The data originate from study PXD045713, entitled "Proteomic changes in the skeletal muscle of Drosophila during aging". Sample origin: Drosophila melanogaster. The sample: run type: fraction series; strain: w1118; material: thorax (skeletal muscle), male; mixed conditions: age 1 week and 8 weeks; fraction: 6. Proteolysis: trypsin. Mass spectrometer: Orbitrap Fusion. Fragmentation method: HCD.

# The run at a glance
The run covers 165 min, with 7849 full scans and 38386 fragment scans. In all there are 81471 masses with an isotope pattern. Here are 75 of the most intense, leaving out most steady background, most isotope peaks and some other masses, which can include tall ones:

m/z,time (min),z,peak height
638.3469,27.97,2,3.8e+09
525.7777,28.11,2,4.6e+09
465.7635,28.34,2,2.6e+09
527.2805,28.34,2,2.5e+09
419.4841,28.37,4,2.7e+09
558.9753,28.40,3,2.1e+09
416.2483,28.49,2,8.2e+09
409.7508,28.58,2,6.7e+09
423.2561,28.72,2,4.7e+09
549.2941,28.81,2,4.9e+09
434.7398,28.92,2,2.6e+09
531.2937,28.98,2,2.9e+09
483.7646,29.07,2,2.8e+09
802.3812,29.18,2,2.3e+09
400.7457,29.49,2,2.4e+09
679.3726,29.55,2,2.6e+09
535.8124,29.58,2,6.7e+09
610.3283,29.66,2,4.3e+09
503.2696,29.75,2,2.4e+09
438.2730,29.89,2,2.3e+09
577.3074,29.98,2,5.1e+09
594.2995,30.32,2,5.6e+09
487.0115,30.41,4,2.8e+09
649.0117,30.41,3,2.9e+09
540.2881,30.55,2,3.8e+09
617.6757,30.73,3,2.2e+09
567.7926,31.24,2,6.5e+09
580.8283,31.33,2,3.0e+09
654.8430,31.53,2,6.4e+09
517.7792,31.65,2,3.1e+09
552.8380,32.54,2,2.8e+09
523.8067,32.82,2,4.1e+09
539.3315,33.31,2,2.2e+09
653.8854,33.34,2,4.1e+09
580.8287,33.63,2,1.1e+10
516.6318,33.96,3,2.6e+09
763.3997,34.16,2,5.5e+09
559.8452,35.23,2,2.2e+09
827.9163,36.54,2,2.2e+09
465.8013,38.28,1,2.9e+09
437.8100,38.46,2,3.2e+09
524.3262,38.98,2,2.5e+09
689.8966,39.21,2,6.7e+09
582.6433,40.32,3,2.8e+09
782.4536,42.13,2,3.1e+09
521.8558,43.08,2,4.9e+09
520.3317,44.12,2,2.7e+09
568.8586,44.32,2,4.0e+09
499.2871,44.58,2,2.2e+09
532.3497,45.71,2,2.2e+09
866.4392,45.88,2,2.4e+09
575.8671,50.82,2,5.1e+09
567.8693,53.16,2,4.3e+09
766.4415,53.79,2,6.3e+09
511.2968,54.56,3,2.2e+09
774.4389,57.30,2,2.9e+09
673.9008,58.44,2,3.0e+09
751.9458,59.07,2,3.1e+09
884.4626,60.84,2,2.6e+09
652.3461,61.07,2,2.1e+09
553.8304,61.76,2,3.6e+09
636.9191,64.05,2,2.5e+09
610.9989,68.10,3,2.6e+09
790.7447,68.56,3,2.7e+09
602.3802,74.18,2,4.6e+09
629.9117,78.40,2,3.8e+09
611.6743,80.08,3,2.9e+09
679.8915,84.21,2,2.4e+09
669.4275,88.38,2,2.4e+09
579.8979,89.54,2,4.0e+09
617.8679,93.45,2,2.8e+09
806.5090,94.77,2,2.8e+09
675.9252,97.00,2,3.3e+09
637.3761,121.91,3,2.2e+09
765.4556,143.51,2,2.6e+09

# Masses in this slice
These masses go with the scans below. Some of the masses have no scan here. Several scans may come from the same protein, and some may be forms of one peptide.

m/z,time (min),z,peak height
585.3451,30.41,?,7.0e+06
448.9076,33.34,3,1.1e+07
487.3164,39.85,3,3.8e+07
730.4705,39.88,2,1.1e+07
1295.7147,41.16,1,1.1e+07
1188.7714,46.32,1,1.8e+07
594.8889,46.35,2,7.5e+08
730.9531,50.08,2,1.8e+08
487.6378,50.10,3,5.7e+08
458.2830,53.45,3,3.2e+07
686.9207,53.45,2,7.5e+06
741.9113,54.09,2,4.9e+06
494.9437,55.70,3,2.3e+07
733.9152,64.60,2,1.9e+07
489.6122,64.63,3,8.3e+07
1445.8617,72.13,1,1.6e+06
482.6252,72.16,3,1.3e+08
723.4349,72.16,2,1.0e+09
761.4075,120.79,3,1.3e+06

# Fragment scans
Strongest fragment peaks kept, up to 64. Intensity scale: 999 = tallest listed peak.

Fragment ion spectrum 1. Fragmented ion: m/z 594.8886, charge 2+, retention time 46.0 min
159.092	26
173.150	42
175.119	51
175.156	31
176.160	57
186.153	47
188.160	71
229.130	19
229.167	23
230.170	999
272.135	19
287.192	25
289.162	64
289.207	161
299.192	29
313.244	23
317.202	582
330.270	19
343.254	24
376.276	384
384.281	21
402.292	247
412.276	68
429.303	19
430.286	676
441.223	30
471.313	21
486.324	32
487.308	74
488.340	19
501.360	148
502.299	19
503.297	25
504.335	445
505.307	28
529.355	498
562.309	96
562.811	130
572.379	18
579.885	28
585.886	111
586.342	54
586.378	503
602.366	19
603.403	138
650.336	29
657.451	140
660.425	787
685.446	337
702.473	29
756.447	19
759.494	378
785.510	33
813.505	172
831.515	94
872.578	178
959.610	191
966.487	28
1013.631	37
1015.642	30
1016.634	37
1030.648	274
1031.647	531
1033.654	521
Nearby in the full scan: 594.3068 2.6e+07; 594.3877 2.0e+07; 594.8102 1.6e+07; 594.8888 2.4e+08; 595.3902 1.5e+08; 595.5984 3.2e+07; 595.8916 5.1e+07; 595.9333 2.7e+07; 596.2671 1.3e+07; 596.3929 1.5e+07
What each peak is:
| m/z | ion |
|---|---|
| 230.170 | cleaved tag |
| 660.425 | y4 |
| 430.286 | b2 |
| 317.202 | b1 |
| 586.378 | b4 |
| 529.355 | b3 |
| 504.335 | y2 |
| 376.276 | y1 |
| 759.494 | y5 |
| 685.446 | b5 |
| 402.292 | a2 |
| 872.578 | y6 |
| 813.505 | b6 |
| 289.207 | a1 |
| 501.360 | a3 |
| 657.451 | a5 |
| 603.403 | y3 |
| 585.886 | precursor-H2O^2+ |
| 487.308 | y2-NH3 |
| 412.276 | b2-H2O |
| 785.510 | a6 |
| 486.324 | y2-H2O |
Likeliest peptide: [+229.1629]-SLVGVQK[+229.1629]
Assignment confidence: confident

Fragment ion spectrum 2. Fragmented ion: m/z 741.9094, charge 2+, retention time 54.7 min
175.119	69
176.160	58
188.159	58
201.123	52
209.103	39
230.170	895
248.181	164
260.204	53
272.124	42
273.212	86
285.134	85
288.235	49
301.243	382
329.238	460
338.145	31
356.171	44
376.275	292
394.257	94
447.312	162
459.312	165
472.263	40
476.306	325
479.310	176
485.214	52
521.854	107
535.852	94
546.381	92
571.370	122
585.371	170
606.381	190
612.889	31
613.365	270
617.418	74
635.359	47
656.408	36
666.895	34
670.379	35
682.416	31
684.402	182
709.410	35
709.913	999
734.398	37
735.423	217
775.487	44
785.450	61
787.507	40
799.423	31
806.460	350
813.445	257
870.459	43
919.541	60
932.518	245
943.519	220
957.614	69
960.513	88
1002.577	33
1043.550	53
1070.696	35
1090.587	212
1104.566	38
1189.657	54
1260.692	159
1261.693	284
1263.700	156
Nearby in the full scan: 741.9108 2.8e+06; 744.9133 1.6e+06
What each peak is:
| m/z | ion |
|---|---|
| 709.913 | precursor-CH4SO^2+ |
| 230.170 | cleaved tag |
| 329.238 | b1 |
| 301.243 | a1 |
| 806.460 | y5-CH4SO |
| 476.306 | b2 |
| 376.275 | y1 |
| 613.365 | b3 |
| 813.445 | b5 |
| 932.518 | a6 |
| 943.519 | y6-CH4SO |
| 735.423 | y4-CH4SO |
| 1090.587 | y7-CH4SO |
| 606.381 | y3-CH4SO |
| 684.402 | b4 |
| 585.371 | a3 |
| 459.312 | y2-CH4SO |
| 960.513 | b6 |
| 785.450 | a5 |
| 1043.550 | b7-CH4SO |
| 485.214 | internal FHAE |
| 356.171 | internal FHA |
| 870.459 | y5 |
| 656.408 | a4 |
| 670.379 | y3 |
| 799.423 | y4 |
| 338.145 | internal HAE |
Likeliest peptide: [+229.1629]-VFHAEFM[+15.9949]K[+229.1629]
Assignment confidence: confident

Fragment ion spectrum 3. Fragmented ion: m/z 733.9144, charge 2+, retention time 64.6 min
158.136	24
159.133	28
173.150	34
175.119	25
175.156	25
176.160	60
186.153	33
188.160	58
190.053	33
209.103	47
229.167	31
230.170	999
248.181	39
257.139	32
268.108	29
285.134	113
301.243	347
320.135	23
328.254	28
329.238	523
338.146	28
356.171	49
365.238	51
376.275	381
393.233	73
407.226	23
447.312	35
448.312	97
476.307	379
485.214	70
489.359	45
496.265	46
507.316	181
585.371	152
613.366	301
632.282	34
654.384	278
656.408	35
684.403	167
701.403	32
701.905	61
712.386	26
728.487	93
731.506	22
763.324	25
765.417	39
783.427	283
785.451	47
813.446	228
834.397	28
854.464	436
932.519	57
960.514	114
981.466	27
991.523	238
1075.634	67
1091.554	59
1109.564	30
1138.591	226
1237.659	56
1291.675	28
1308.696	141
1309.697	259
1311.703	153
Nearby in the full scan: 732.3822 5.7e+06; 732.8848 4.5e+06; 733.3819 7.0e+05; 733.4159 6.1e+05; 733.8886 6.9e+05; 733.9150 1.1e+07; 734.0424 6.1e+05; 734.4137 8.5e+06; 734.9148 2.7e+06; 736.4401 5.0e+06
Against scan 2, the neutral mass is about 15.99 Da lighter. Shared peaks include that scan's b1, b2, b3, b4, b5, b6 and y1. Shifted by that mass: that scan's y3 to 654.384, y4 to 783.427, y5 to 854.464.
What each peak is:
| m/z | ion |
|---|---|
| 230.170 | cleaved tag |
| 329.238 | b1 |
| 854.464 | y5 |
| 376.275 | y1 |
| 476.307 | b2 |
| 301.243 | a1 |
| 613.366 | b3 |
| 783.427 | y4 |
| 654.384 | y3 |
| 991.523 | y6 |
| 813.446 | b5 |
| 1138.591 | y7 |
| 507.316 | y2 |
| 684.403 | b4 |
| 585.371 | a3 |
| 960.514 | b6 |
| 285.134 | internal FH |
| 448.312 | a2 |
| 485.214 | internal FHAE |
| 1091.554 | b7 |
| 932.519 | a6 |
| 356.171 | internal FHA |
| 209.103 | internal HA |
| 785.451 | a5 |
| 496.265 | y6^2+ |
| 765.417 | y4-H2O |
| 656.408 | a4 |
| 257.139 | internal FH-CO |
| 338.146 | internal HAE |
| 407.226 | b5^2+ |
| 320.135 | internal HAE-H2O |
Likeliest peptide: [+229.1629]-VFHAEFMK[+229.1629]
Assignment confidence: confident

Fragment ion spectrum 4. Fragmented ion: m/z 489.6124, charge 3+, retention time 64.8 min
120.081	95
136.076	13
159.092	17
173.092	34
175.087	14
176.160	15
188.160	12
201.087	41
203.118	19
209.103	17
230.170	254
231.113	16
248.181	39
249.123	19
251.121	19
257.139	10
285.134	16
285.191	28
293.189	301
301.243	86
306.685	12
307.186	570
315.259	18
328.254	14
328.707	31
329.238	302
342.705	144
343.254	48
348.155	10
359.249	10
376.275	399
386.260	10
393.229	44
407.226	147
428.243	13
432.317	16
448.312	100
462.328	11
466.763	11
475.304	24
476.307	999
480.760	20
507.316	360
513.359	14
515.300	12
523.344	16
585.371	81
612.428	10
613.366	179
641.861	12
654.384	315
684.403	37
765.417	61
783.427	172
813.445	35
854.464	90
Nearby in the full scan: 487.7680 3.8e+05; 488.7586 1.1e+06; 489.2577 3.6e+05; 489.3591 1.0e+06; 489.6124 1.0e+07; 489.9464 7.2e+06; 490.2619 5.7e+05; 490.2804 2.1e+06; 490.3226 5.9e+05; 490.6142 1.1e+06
The same neutral mass as scan 3, at another charge and at about the same time. Shared peaks include scan 3's b4, b5, b5^2+, y1, y2, y3, y4 and y5.
What each peak is:
| m/z | ion |
|---|---|
| 476.307 | b2 |
| 307.186 | b3^2+ |
| 376.275 | y1 |
| 507.316 | y2 |
| 654.384 | y3 |
| 329.238 | b1 |
| 230.170 | cleaved tag |
| 613.366 | b3 |
| 783.427 | y4 |
| 407.226 | b5^2+ |
| 342.705 | b4^2+ |
| 448.312 | a2 |
| 120.081 | imm(F) |
| 854.464 | y5 |
| 301.243 | a1 |
| 585.371 | a3 |
| 765.417 | y4-H2O |
| 201.087 | internal AE |
| 684.403 | b4 |
| 813.445 | b5 |
| 173.092 | internal AE-CO |
| 480.760 | b6^2+ |
| 209.103 | internal HA |
| 285.134 | internal FH |
| 257.139 | internal FH-CO |
| 348.155 | internal AEF |
| 359.249 | y1-NH3 |
Likeliest peptide: [+229.1629]-VFHAEFMK[+229.1629]
Assignment confidence: confident

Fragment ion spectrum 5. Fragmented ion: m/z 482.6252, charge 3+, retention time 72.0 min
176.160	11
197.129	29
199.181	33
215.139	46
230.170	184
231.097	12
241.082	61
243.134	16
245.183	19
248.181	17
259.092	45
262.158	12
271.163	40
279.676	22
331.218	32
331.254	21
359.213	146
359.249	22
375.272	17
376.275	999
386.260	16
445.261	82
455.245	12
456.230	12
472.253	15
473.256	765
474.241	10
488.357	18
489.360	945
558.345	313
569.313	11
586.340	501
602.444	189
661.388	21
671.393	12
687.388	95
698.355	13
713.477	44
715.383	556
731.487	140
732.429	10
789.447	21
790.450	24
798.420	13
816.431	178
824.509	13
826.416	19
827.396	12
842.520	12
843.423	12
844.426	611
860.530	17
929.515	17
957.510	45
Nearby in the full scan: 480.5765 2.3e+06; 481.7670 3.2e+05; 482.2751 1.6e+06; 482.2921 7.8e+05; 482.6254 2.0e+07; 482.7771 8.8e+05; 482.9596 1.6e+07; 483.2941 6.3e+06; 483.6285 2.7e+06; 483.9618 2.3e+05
What each peak is:
| m/z | ion |
|---|---|
| 376.275 | y1 |
| 489.360 | y2 |
| 473.256 | b2 |
| 844.426 | b5 |
| 715.383 | b4 |
| 586.340 | b3 |
| 558.345 | a3 |
| 602.444 | y3 |
| 230.170 | cleaved tag |
| 816.431 | a5 |
| 359.213 | b1 |
| 731.487 | y4 |
| 687.388 | a4 |
| 445.261 | a2 |
| 241.082 | internal EE-H2O |
| 215.139 | internal IE-CO |
| 957.510 | b6 |
| 259.092 | internal EE |
| 713.477 | y4-H2O |
| 331.218 | a1 |
| 359.249 | y1-NH3 |
| 826.416 | b5-H2O |
| 245.183 | y2^2+ |
| 860.530 | y5 |
| 929.515 | a6 |
| 243.134 | internal IE |
| 698.355 | b4-NH3 |
| 456.230 | b2-NH3 |
| 827.396 | b5-NH3 |
| 455.245 | b2-H2O |
| 231.097 | internal EE-CO |
| 842.520 | y5-H2O |
| 569.313 | b3-NH3 |
Likeliest peptide: [+229.1629]-ENIEEIIK[+229.1629]
Assignment confidence: confident

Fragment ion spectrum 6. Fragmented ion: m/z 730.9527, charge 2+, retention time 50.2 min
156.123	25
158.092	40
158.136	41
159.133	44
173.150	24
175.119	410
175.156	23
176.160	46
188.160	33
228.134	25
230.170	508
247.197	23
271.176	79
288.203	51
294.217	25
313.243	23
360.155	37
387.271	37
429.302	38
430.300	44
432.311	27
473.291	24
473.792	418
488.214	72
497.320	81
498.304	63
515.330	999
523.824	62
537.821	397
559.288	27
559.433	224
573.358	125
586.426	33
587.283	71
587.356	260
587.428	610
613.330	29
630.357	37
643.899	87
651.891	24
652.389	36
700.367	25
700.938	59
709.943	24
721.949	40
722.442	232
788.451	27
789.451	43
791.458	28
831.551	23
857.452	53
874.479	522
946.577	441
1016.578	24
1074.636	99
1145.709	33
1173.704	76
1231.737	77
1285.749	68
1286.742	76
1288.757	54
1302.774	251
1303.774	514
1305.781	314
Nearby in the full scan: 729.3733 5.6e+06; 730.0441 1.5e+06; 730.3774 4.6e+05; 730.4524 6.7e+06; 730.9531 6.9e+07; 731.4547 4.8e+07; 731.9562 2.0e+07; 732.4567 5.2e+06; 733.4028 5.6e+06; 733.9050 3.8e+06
What each peak is:
| m/z | ion |
|---|---|
| 515.330 | y4 |
| 587.428 | b1 |
| 874.479 | y7 |
| 230.170 | cleaved tag |
| 946.577 | b4 |
| 473.792 | b4^2+ |
| 175.119 | y1 |
| 537.821 | b5^2+ |
| 587.356 | b6^2+ |
| 722.442 | precursor-NH3^2+ |
| 559.433 | a1 |
| 1074.636 | b5 |
| 643.899 | b7^2+ |
| 497.320 | y4-H2O |
| 271.176 | y2-NH3 |
| 1173.704 | b6 |
| 488.214 | internal PFDQ |
| 587.283 | internal PFDQV |
| 498.304 | y4-NH3 |
| 857.452 | y7-NH3 |
| 288.203 | y2 |
| 158.092 | y1-NH3 |
| 721.949 | precursor-H2O^2+ |
| 387.271 | y3 |
| 630.357 | y5 |
| 360.155 | internal PFD |
| 1145.709 | a6 |
| 613.330 | y5-NH3 |
| 700.367 | internal PFDQVI |
| 228.134 | internal QV |
| 831.551 | b3 |
Likeliest peptide: [+229.1629]-K[+229.1629]PFDQVIR
Assignment confidence: confident

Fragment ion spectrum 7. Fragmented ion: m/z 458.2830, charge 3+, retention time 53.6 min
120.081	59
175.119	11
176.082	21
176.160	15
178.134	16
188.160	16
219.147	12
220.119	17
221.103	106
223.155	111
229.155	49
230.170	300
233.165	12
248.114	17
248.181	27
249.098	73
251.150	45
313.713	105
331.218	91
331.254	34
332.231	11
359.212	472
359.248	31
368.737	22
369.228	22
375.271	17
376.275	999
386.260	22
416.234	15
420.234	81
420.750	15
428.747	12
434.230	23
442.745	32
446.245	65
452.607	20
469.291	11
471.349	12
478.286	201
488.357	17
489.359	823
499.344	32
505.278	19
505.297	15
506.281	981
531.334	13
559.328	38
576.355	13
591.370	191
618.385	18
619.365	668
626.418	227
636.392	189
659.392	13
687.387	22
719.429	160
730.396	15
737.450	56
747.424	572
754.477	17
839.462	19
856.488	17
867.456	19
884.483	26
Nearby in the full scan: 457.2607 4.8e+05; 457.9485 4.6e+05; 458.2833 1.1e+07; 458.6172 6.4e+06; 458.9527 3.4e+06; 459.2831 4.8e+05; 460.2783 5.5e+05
What each peak is:
| m/z | ion |
|---|---|
| 376.275 | y1 |
| 506.281 | b2 |
| 489.359 | y2 |
| 619.365 | b3 |
| 747.424 | b4 |
| 359.212 | b1 |
| 230.170 | cleaved tag |
| 626.418 | y3 |
| 478.286 | a2 |
| 591.370 | a3 |
| 719.429 | a4 |
| 223.155 | internal HI-CO |
| 313.713 | y3^2+ |
| 331.218 | a1 |
| 120.081 | imm(F) |
| 737.450 | y4-NH3 |
| 251.150 | internal HI |
| 442.745 | b5^2+ |
| 359.248 | y1-NH3 |
| 884.483 | b5 |
| 434.230 | b5-NH3^2+ |
| 369.228 | y4-NH3^2+ |
| 452.607 | precursor-NH3^3+ |
| 867.456 | b5-NH3 |
| 856.488 | a5 |
| 754.477 | y4 |
| 730.396 | b4-NH3 |
| 471.349 | y2-H2O |
Likeliest peptide: [+229.1629]-EFLQHIK[+229.1629]
Assignment confidence: confident

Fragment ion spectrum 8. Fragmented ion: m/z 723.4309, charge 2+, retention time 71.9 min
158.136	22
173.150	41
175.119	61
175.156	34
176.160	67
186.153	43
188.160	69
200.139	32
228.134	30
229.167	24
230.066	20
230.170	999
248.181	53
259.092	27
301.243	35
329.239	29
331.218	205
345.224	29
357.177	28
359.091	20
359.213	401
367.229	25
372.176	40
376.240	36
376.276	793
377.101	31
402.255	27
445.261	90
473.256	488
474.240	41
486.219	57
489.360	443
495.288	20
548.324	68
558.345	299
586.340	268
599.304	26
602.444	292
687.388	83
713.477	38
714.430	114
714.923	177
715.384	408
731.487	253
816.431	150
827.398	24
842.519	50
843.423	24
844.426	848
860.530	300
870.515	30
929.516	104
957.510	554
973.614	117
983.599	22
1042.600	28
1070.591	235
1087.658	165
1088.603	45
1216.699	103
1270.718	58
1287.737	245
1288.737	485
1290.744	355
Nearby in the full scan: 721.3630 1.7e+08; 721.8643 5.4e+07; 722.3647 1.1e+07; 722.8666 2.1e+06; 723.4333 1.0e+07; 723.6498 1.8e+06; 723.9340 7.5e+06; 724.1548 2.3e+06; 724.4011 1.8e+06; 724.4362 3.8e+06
Same neutral mass as scan 5, in a different charge state and at about the same time. The peaks in common include that scan's b4, b5, b6, y1, y2, y3, y4 and y5.
What each peak is:
| m/z | ion |
|---|---|
| 230.170 | cleaved tag |
| 844.426 | b5 |
| 376.276 | y1 |
| 957.510 | b6 |
| 473.256 | b2 |
| 489.360 | y2 |
| 715.384 | b4 |
| 359.213 | b1 |
| 860.530 | y5 |
| 558.345 | a3 |
| 602.444 | y3 |
| 586.340 | b3 |
| 731.487 | y4 |
| 1070.591 | b7 |
| 331.218 | a1 |
| 714.923 | precursor-NH3^2+ |
| 1087.658 | y7 |
| 816.431 | a5 |
| 973.614 | y6 |
| 714.430 | precursor-H2O^2+ |
| 929.516 | a6 |
| 445.261 | a2 |
| 687.388 | a4 |
| 486.219 | internal NIEE |
| 842.519 | y5-H2O |
| 372.176 | internal IEE |
| 713.477 | y4-H2O |
| 200.139 | internal NI-CO |
| 228.134 | internal NI |
| 357.177 | internal NIE |
| 1042.600 | a7 |
| 259.092 | internal EE |
| 827.398 | b5-NH3 |
Likeliest peptide: [+229.1629]-ENIEEIIK[+229.1629]
Assignment confidence: confident

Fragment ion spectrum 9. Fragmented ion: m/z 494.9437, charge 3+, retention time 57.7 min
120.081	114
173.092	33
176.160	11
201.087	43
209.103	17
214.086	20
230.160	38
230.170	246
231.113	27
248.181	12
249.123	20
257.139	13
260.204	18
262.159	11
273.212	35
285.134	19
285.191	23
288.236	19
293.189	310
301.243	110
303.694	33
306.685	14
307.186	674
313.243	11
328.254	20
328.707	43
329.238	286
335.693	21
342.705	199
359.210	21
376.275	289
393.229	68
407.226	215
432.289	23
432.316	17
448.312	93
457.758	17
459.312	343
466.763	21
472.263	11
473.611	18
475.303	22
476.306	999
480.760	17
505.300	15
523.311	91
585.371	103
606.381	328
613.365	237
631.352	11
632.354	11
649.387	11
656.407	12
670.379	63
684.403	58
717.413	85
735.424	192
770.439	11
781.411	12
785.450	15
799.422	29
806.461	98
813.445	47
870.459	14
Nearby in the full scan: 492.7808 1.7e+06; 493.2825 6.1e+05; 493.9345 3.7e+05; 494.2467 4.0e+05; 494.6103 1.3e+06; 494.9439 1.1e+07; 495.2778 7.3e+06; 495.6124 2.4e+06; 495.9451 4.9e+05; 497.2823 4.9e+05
The same neutral mass as scan 2, in a different charge state, but 3 min later. Shared peaks include scan 2's b2, b3, b4, b5, y1, y3, y4 and y5.
What each peak is:
| m/z | ion |
|---|---|
| 476.306 | b2 |
| 307.186 | b3^2+ |
| 459.312 | y2-CH4SO |
| 606.381 | y3-CH4SO |
| 376.275 | y1 |
| 329.238 | b1 |
| 230.170 | cleaved tag |
| 613.365 | b3 |
| 407.226 | b5^2+ |
| 342.705 | b4^2+ |
| 735.424 | y4-CH4SO |
| 120.081 | imm(F) |
| 301.243 | a1 |
| 585.371 | a3 |
| 806.461 | y5-CH4SO |
| 448.312 | a2 |
| 523.311 | y2 |
| 670.379 | y3 |
| 684.403 | b4 |
| 813.445 | b5 |
| 201.087 | internal AE |
| 230.160 | y2-CH4SO^2+ |
| 173.092 | internal AE-CO |
| 303.694 | y3-CH4SO^2+ |
| 799.422 | y4 |
| 335.693 | y3^2+ |
| 285.134 | internal FH |
| 473.611 | precursor-CH4SO^3+ |
| 480.760 | b6^2+ |
| 209.103 | internal HA |
| 505.300 | y2-H2O |
| 785.450 | a5 |
| 870.459 | y5 |
| 257.139 | internal FH-CO |
| 656.407 | a4 |
| 781.411 | y4-H2O |
| 262.159 | y2^2+ |
Likeliest peptide: [+229.1629]-VFHAEFM[+15.9949]K[+229.1629]
Assignment confidence: confident

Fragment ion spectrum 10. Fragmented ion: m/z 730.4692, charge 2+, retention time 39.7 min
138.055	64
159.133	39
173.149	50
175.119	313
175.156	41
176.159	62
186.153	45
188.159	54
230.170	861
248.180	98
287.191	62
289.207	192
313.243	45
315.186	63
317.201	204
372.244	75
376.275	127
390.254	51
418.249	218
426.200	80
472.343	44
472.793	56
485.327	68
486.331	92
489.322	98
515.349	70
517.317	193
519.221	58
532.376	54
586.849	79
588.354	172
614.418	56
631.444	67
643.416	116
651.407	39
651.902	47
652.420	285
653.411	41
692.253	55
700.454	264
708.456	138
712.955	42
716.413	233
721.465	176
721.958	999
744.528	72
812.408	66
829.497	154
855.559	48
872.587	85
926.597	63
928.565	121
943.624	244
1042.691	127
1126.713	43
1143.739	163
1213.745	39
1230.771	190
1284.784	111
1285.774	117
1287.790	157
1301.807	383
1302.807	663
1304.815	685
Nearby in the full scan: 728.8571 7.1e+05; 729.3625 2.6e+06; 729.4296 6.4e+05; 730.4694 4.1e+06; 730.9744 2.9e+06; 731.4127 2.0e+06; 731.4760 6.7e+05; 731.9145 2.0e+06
What each peak is:
| m/z | ion |
|---|---|
| 721.958 | precursor-NH3^2+ |
| 230.170 | cleaved tag |
| 175.119 | y1 |
| 943.624 | y6 |
| 716.413 | b5 |
| 418.249 | b2 |
| 317.201 | b1 |
| 517.317 | b3 |
| 289.207 | a1 |
| 721.465 | precursor-H2O^2+ |
| 588.354 | b4 |
| 1143.739 | y8 |
| 829.497 | b6 |
| 1042.691 | y7 |
| 928.565 | b7 |
| 643.416 | b8^2+ |
| 489.322 | a3 |
| 872.587 | y5 |
| 744.528 | y4 |
| 515.349 | y2-NH3 |
| 631.444 | y3 |
| 926.597 | y6-NH3 |
| 614.418 | y3-NH3 |
| 532.376 | y2 |
| 390.254 | a2 |
| 855.559 | y5-NH3 |
| 1126.713 | y8-NH3 |
Likeliest peptide: [+229.1629]-STVAQIVK[+229.1629]R
Assignment confidence: confident

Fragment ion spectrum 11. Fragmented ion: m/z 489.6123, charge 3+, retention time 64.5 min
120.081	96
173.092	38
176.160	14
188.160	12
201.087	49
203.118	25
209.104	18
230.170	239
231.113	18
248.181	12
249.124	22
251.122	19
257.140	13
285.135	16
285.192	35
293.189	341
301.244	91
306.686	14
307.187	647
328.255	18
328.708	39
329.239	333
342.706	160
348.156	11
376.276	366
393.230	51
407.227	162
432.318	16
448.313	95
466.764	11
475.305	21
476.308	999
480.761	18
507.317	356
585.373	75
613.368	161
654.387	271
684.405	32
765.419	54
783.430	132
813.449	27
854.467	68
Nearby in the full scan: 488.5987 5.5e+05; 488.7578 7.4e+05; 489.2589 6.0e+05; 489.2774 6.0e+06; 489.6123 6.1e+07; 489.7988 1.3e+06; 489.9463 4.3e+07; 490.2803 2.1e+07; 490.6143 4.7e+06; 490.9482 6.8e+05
Same precursor as scan 4 and at about the same time. Shared peaks include that scan's b5, b5^2+, b6^2+, y1, y2, y3, y4 and y5.
What each peak is:
| m/z | ion |
|---|---|
| 476.308 | b2 |
| 307.187 | b3^2+ |
| 376.276 | y1 |
| 507.317 | y2 |
| 329.239 | b1 |
| 654.387 | y3 |
| 230.170 | cleaved tag |
| 407.227 | b5^2+ |
| 613.368 | b3 |
| 342.706 | b4^2+ |
| 783.430 | y4 |
| 120.081 | imm(F) |
| 448.313 | a2 |
| 301.244 | a1 |
| 585.373 | a3 |
| 854.467 | y5 |
| 765.419 | y4-H2O |
| 201.087 | internal AE |
| 173.092 | internal AE-CO |
| 684.405 | b4 |
| 813.449 | b5 |
| 480.761 | b6^2+ |
| 209.104 | internal HA |
| 285.135 | internal FH |
| 257.140 | internal FH-CO |
| 348.156 | internal AEF |
Likeliest peptide: [+229.1629]-VFHAEFMK[+229.1629]
Assignment confidence: confident

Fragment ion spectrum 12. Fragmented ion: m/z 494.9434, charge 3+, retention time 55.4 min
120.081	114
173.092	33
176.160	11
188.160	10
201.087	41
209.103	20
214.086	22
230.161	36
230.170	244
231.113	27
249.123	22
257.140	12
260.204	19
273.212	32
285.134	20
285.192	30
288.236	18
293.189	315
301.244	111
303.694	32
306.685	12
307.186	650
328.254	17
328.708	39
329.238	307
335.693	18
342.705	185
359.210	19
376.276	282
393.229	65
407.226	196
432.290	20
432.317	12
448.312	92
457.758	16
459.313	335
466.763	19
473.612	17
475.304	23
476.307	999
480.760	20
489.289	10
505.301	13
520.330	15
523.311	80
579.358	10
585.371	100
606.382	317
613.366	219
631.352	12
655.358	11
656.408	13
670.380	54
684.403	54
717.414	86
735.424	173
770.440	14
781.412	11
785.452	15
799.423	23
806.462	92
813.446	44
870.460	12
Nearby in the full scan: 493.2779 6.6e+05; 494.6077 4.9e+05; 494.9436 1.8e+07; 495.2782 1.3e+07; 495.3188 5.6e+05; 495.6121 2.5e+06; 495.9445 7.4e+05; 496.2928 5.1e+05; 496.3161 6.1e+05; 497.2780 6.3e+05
The same precursor as scan 9, but 2 min earlier. Recurring here: that scan's b5^2+, b6^2+, y1, y2, y3, y3^2+, y4 and y5.
What each peak is:
| m/z | ion |
|---|---|
| 476.307 | b2 |
| 307.186 | b3^2+ |
| 459.313 | y2-CH4SO |
| 606.382 | y3-CH4SO |
| 329.238 | b1 |
| 376.276 | y1 |
| 230.170 | cleaved tag |
| 613.366 | b3 |
| 407.226 | b5^2+ |
| 342.705 | b4^2+ |
| 735.424 | y4-CH4SO |
| 120.081 | imm(F) |
| 301.244 | a1 |
| 585.371 | a3 |
| 448.312 | a2 |
| 806.462 | y5-CH4SO |
| 523.311 | y2 |
| 670.380 | y3 |
| 684.403 | b4 |
| 813.446 | b5 |
| 201.087 | internal AE |
| 173.092 | internal AE-CO |
| 303.694 | y3-CH4SO^2+ |
| 799.423 | y4 |
| 209.103 | internal HA |
| 285.134 | internal FH |
| 480.760 | b6^2+ |
| 335.693 | y3^2+ |
| 473.612 | precursor-CH4SO^3+ |
| 785.452 | a5 |
| 656.408 | a4 |
| 505.301 | y2-H2O |
| 870.460 | y5 |
| 257.140 | internal FH-CO |
| 781.412 | y4-H2O |
Likeliest peptide: [+229.1629]-VFHAEFM[+15.9949]K[+229.1629]
Assignment confidence: confident

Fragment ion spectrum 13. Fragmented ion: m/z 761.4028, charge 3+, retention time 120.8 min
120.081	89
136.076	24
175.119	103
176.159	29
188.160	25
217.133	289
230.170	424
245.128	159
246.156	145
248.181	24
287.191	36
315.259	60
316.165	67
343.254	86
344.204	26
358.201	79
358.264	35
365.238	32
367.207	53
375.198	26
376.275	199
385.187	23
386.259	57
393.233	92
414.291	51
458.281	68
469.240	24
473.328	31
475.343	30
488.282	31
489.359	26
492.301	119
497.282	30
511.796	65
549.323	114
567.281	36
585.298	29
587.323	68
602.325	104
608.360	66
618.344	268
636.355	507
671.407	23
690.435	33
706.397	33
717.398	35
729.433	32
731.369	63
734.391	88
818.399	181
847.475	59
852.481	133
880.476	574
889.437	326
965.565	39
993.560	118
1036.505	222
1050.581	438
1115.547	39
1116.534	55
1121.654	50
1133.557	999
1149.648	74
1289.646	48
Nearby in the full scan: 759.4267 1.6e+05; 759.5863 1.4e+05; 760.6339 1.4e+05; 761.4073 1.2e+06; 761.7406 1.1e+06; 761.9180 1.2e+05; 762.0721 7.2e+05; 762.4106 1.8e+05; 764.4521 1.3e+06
What each peak is:
| m/z | ion |
|---|---|
| 1133.557 | y10 |
| 880.476 | b6 |
| 636.355 | b4 |
| 1050.581 | b8 |
| 230.170 | cleaved tag |
| 889.437 | y8 |
| 217.133 | internal PF-CO |
| 618.344 | b4-H2O |
| 1036.505 | y9 |
| 818.399 | y7 |
| 245.128 | internal PF |
| 246.156 | y2 |
| 852.481 | a6 |
| 492.301 | b2 |
| 993.560 | b7 |
| 549.323 | b3 |
| 602.325 | y5 |
| 175.119 | y1 |
| 393.233 | b1 |
| 120.081 | imm(F) |
| 1149.648 | b9 |
| 316.165 | internal PFA |
| 608.360 | a4 |
| 731.369 | y6 |
| 1116.534 | y10-NH3 |
| 1121.654 | a9 |
| 1289.646 | y12 |
| 965.565 | a7 |
| 1115.547 | y10-H2O |
| 567.281 | y10^2+ |
| 365.238 | a1 |
| 488.282 | y4 |
| 585.298 | y5-NH3 |
| 375.198 | y3 |
| 136.076 | imm(Y) |
Likeliest peptide: [+229.1629]-YVGSPFLGVPFASENLEAR
Assignment confidence: confident

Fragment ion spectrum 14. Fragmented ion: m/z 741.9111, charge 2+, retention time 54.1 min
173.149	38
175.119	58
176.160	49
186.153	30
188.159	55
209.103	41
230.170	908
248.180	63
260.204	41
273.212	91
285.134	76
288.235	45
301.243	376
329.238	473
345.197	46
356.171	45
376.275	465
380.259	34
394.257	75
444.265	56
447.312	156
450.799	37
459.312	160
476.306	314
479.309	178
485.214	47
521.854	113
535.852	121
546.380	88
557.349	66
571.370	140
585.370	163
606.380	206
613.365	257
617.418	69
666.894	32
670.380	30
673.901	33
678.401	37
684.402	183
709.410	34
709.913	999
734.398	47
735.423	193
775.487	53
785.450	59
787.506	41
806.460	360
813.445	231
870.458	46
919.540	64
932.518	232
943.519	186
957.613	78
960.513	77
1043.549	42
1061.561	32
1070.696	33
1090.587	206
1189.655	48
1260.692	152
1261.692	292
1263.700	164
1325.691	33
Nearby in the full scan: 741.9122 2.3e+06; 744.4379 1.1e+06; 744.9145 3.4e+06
Same neutral mass as scan 12, at another charge. Recurring here: that scan's b1, b2, b3, b4, b5, y1, y3 and y5.
What each peak is:
| m/z | ion |
|---|---|
| 709.913 | precursor-CH4SO^2+ |
| 230.170 | cleaved tag |
| 329.238 | b1 |
| 376.275 | y1 |
| 301.243 | a1 |
| 806.460 | y5-CH4SO |
| 476.306 | b2 |
| 613.365 | b3 |
| 932.518 | a6 |
| 813.445 | b5 |
| 606.380 | y3-CH4SO |
| 1090.587 | y7-CH4SO |
| 735.423 | y4-CH4SO |
| 943.519 | y6-CH4SO |
| 684.402 | b4 |
| 585.370 | a3 |
| 459.312 | y2-CH4SO |
| 960.513 | b6 |
| 785.450 | a5 |
| 485.214 | internal FHAE |
| 870.458 | y5 |
| 356.171 | internal FHA |
| 1043.549 | b7-CH4SO |
| 670.380 | y3 |
Likeliest peptide: [+229.1629]-VFHAEFM[+15.9949]K[+229.1629]
Assignment confidence: confident

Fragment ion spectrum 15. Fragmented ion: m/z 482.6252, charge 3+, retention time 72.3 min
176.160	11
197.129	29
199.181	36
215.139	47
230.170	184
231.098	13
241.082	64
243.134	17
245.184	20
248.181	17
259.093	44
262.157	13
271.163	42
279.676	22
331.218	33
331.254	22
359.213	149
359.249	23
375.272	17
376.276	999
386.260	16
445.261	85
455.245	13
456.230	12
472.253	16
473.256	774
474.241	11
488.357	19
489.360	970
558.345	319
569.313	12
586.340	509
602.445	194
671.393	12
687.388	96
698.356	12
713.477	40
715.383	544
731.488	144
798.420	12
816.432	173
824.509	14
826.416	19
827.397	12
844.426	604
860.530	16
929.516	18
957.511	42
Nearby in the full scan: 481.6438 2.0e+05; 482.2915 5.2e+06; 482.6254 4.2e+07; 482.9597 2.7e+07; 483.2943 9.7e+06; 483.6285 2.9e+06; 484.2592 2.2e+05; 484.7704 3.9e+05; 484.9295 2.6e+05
The same precursor as scan 5 and at about the same time. The peaks in common include that scan's b5, b6, y1, y2, y2^2+, y3, y4 and y5.
What each peak is:
| m/z | ion |
|---|---|
| 376.276 | y1 |
| 489.360 | y2 |
| 473.256 | b2 |
| 844.426 | b5 |
| 715.383 | b4 |
| 586.340 | b3 |
| 558.345 | a3 |
| 602.445 | y3 |
| 230.170 | cleaved tag |
| 816.432 | a5 |
| 359.213 | b1 |
| 731.488 | y4 |
| 687.388 | a4 |
| 445.261 | a2 |
| 241.082 | internal EE-H2O |
| 215.139 | internal IE-CO |
| 259.093 | internal EE |
| 957.511 | b6 |
| 713.477 | y4-H2O |
| 331.218 | a1 |
| 359.249 | y1-NH3 |
| 245.184 | y2^2+ |
| 826.416 | b5-H2O |
| 929.516 | a6 |
| 243.134 | internal IE |
| 860.530 | y5 |
| 455.245 | b2-H2O |
| 231.098 | internal EE-CO |
| 569.313 | b3-NH3 |
| 827.397 | b5-NH3 |
| 456.230 | b2-NH3 |
| 698.356 | b4-NH3 |
Likeliest peptide: [+229.1629]-ENIEEIIK[+229.1629]
Assignment confidence: confident

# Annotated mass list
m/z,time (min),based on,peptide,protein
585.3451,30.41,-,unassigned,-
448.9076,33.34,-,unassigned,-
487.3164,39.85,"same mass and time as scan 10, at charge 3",[+229.1629]-STVAQIVK[+229.1629]R,blw
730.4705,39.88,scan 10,[+229.1629]-STVAQIVK[+229.1629]R,blw
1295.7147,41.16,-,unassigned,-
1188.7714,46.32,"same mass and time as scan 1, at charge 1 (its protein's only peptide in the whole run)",[+229.1629]-SLVGVQK[+229.1629],tsr (rests on one peptide)
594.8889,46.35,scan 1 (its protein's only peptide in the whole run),[+229.1629]-SLVGVQK[+229.1629],tsr (rests on one peptide)
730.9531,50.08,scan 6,[+229.1629]-K[+229.1629]PFDQVIR,Alat
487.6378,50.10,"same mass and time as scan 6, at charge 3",[+229.1629]-K[+229.1629]PFDQVIR,Alat
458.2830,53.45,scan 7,[+229.1629]-EFLQHIK[+229.1629],blw
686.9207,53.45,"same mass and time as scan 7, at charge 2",[+229.1629]-EFLQHIK[+229.1629],blw
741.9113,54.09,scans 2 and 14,[+229.1629]-VFHAEFM[+15.9949]K[+229.1629],Alat
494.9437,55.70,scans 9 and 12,[+229.1629]-VFHAEFM[+15.9949]K[+229.1629],Alat
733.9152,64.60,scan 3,[+229.1629]-VFHAEFMK[+229.1629],Alat
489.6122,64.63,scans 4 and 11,[+229.1629]-VFHAEFMK[+229.1629],Alat
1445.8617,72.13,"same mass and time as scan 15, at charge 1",[+229.1629]-ENIEEIIK[+229.1629],Alat
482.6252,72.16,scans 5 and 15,[+229.1629]-ENIEEIIK[+229.1629],Alat
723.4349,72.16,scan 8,[+229.1629]-ENIEEIIK[+229.1629],Alat
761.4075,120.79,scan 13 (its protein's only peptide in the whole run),[+229.1629]-YVGSPFLGVPFASENLEAR,RE23670p (Q8SZ15) (rests on one peptide)

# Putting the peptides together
- Scans 2, 3, 4, 5, 6, 8, 9, 11, 12, 14 and 15: 3 peptides of alanine transaminase (Alat, Q9VYD9). These scans cover residues 138-145, 333-340 and 565-572 of its 575 residues.
- Scans 7 and 10: 2 peptides of ATP synthase subunit alpha, mitochondrial (blw, P35381). These scans cover residues 253-261 and 509-515 of its 552 residues.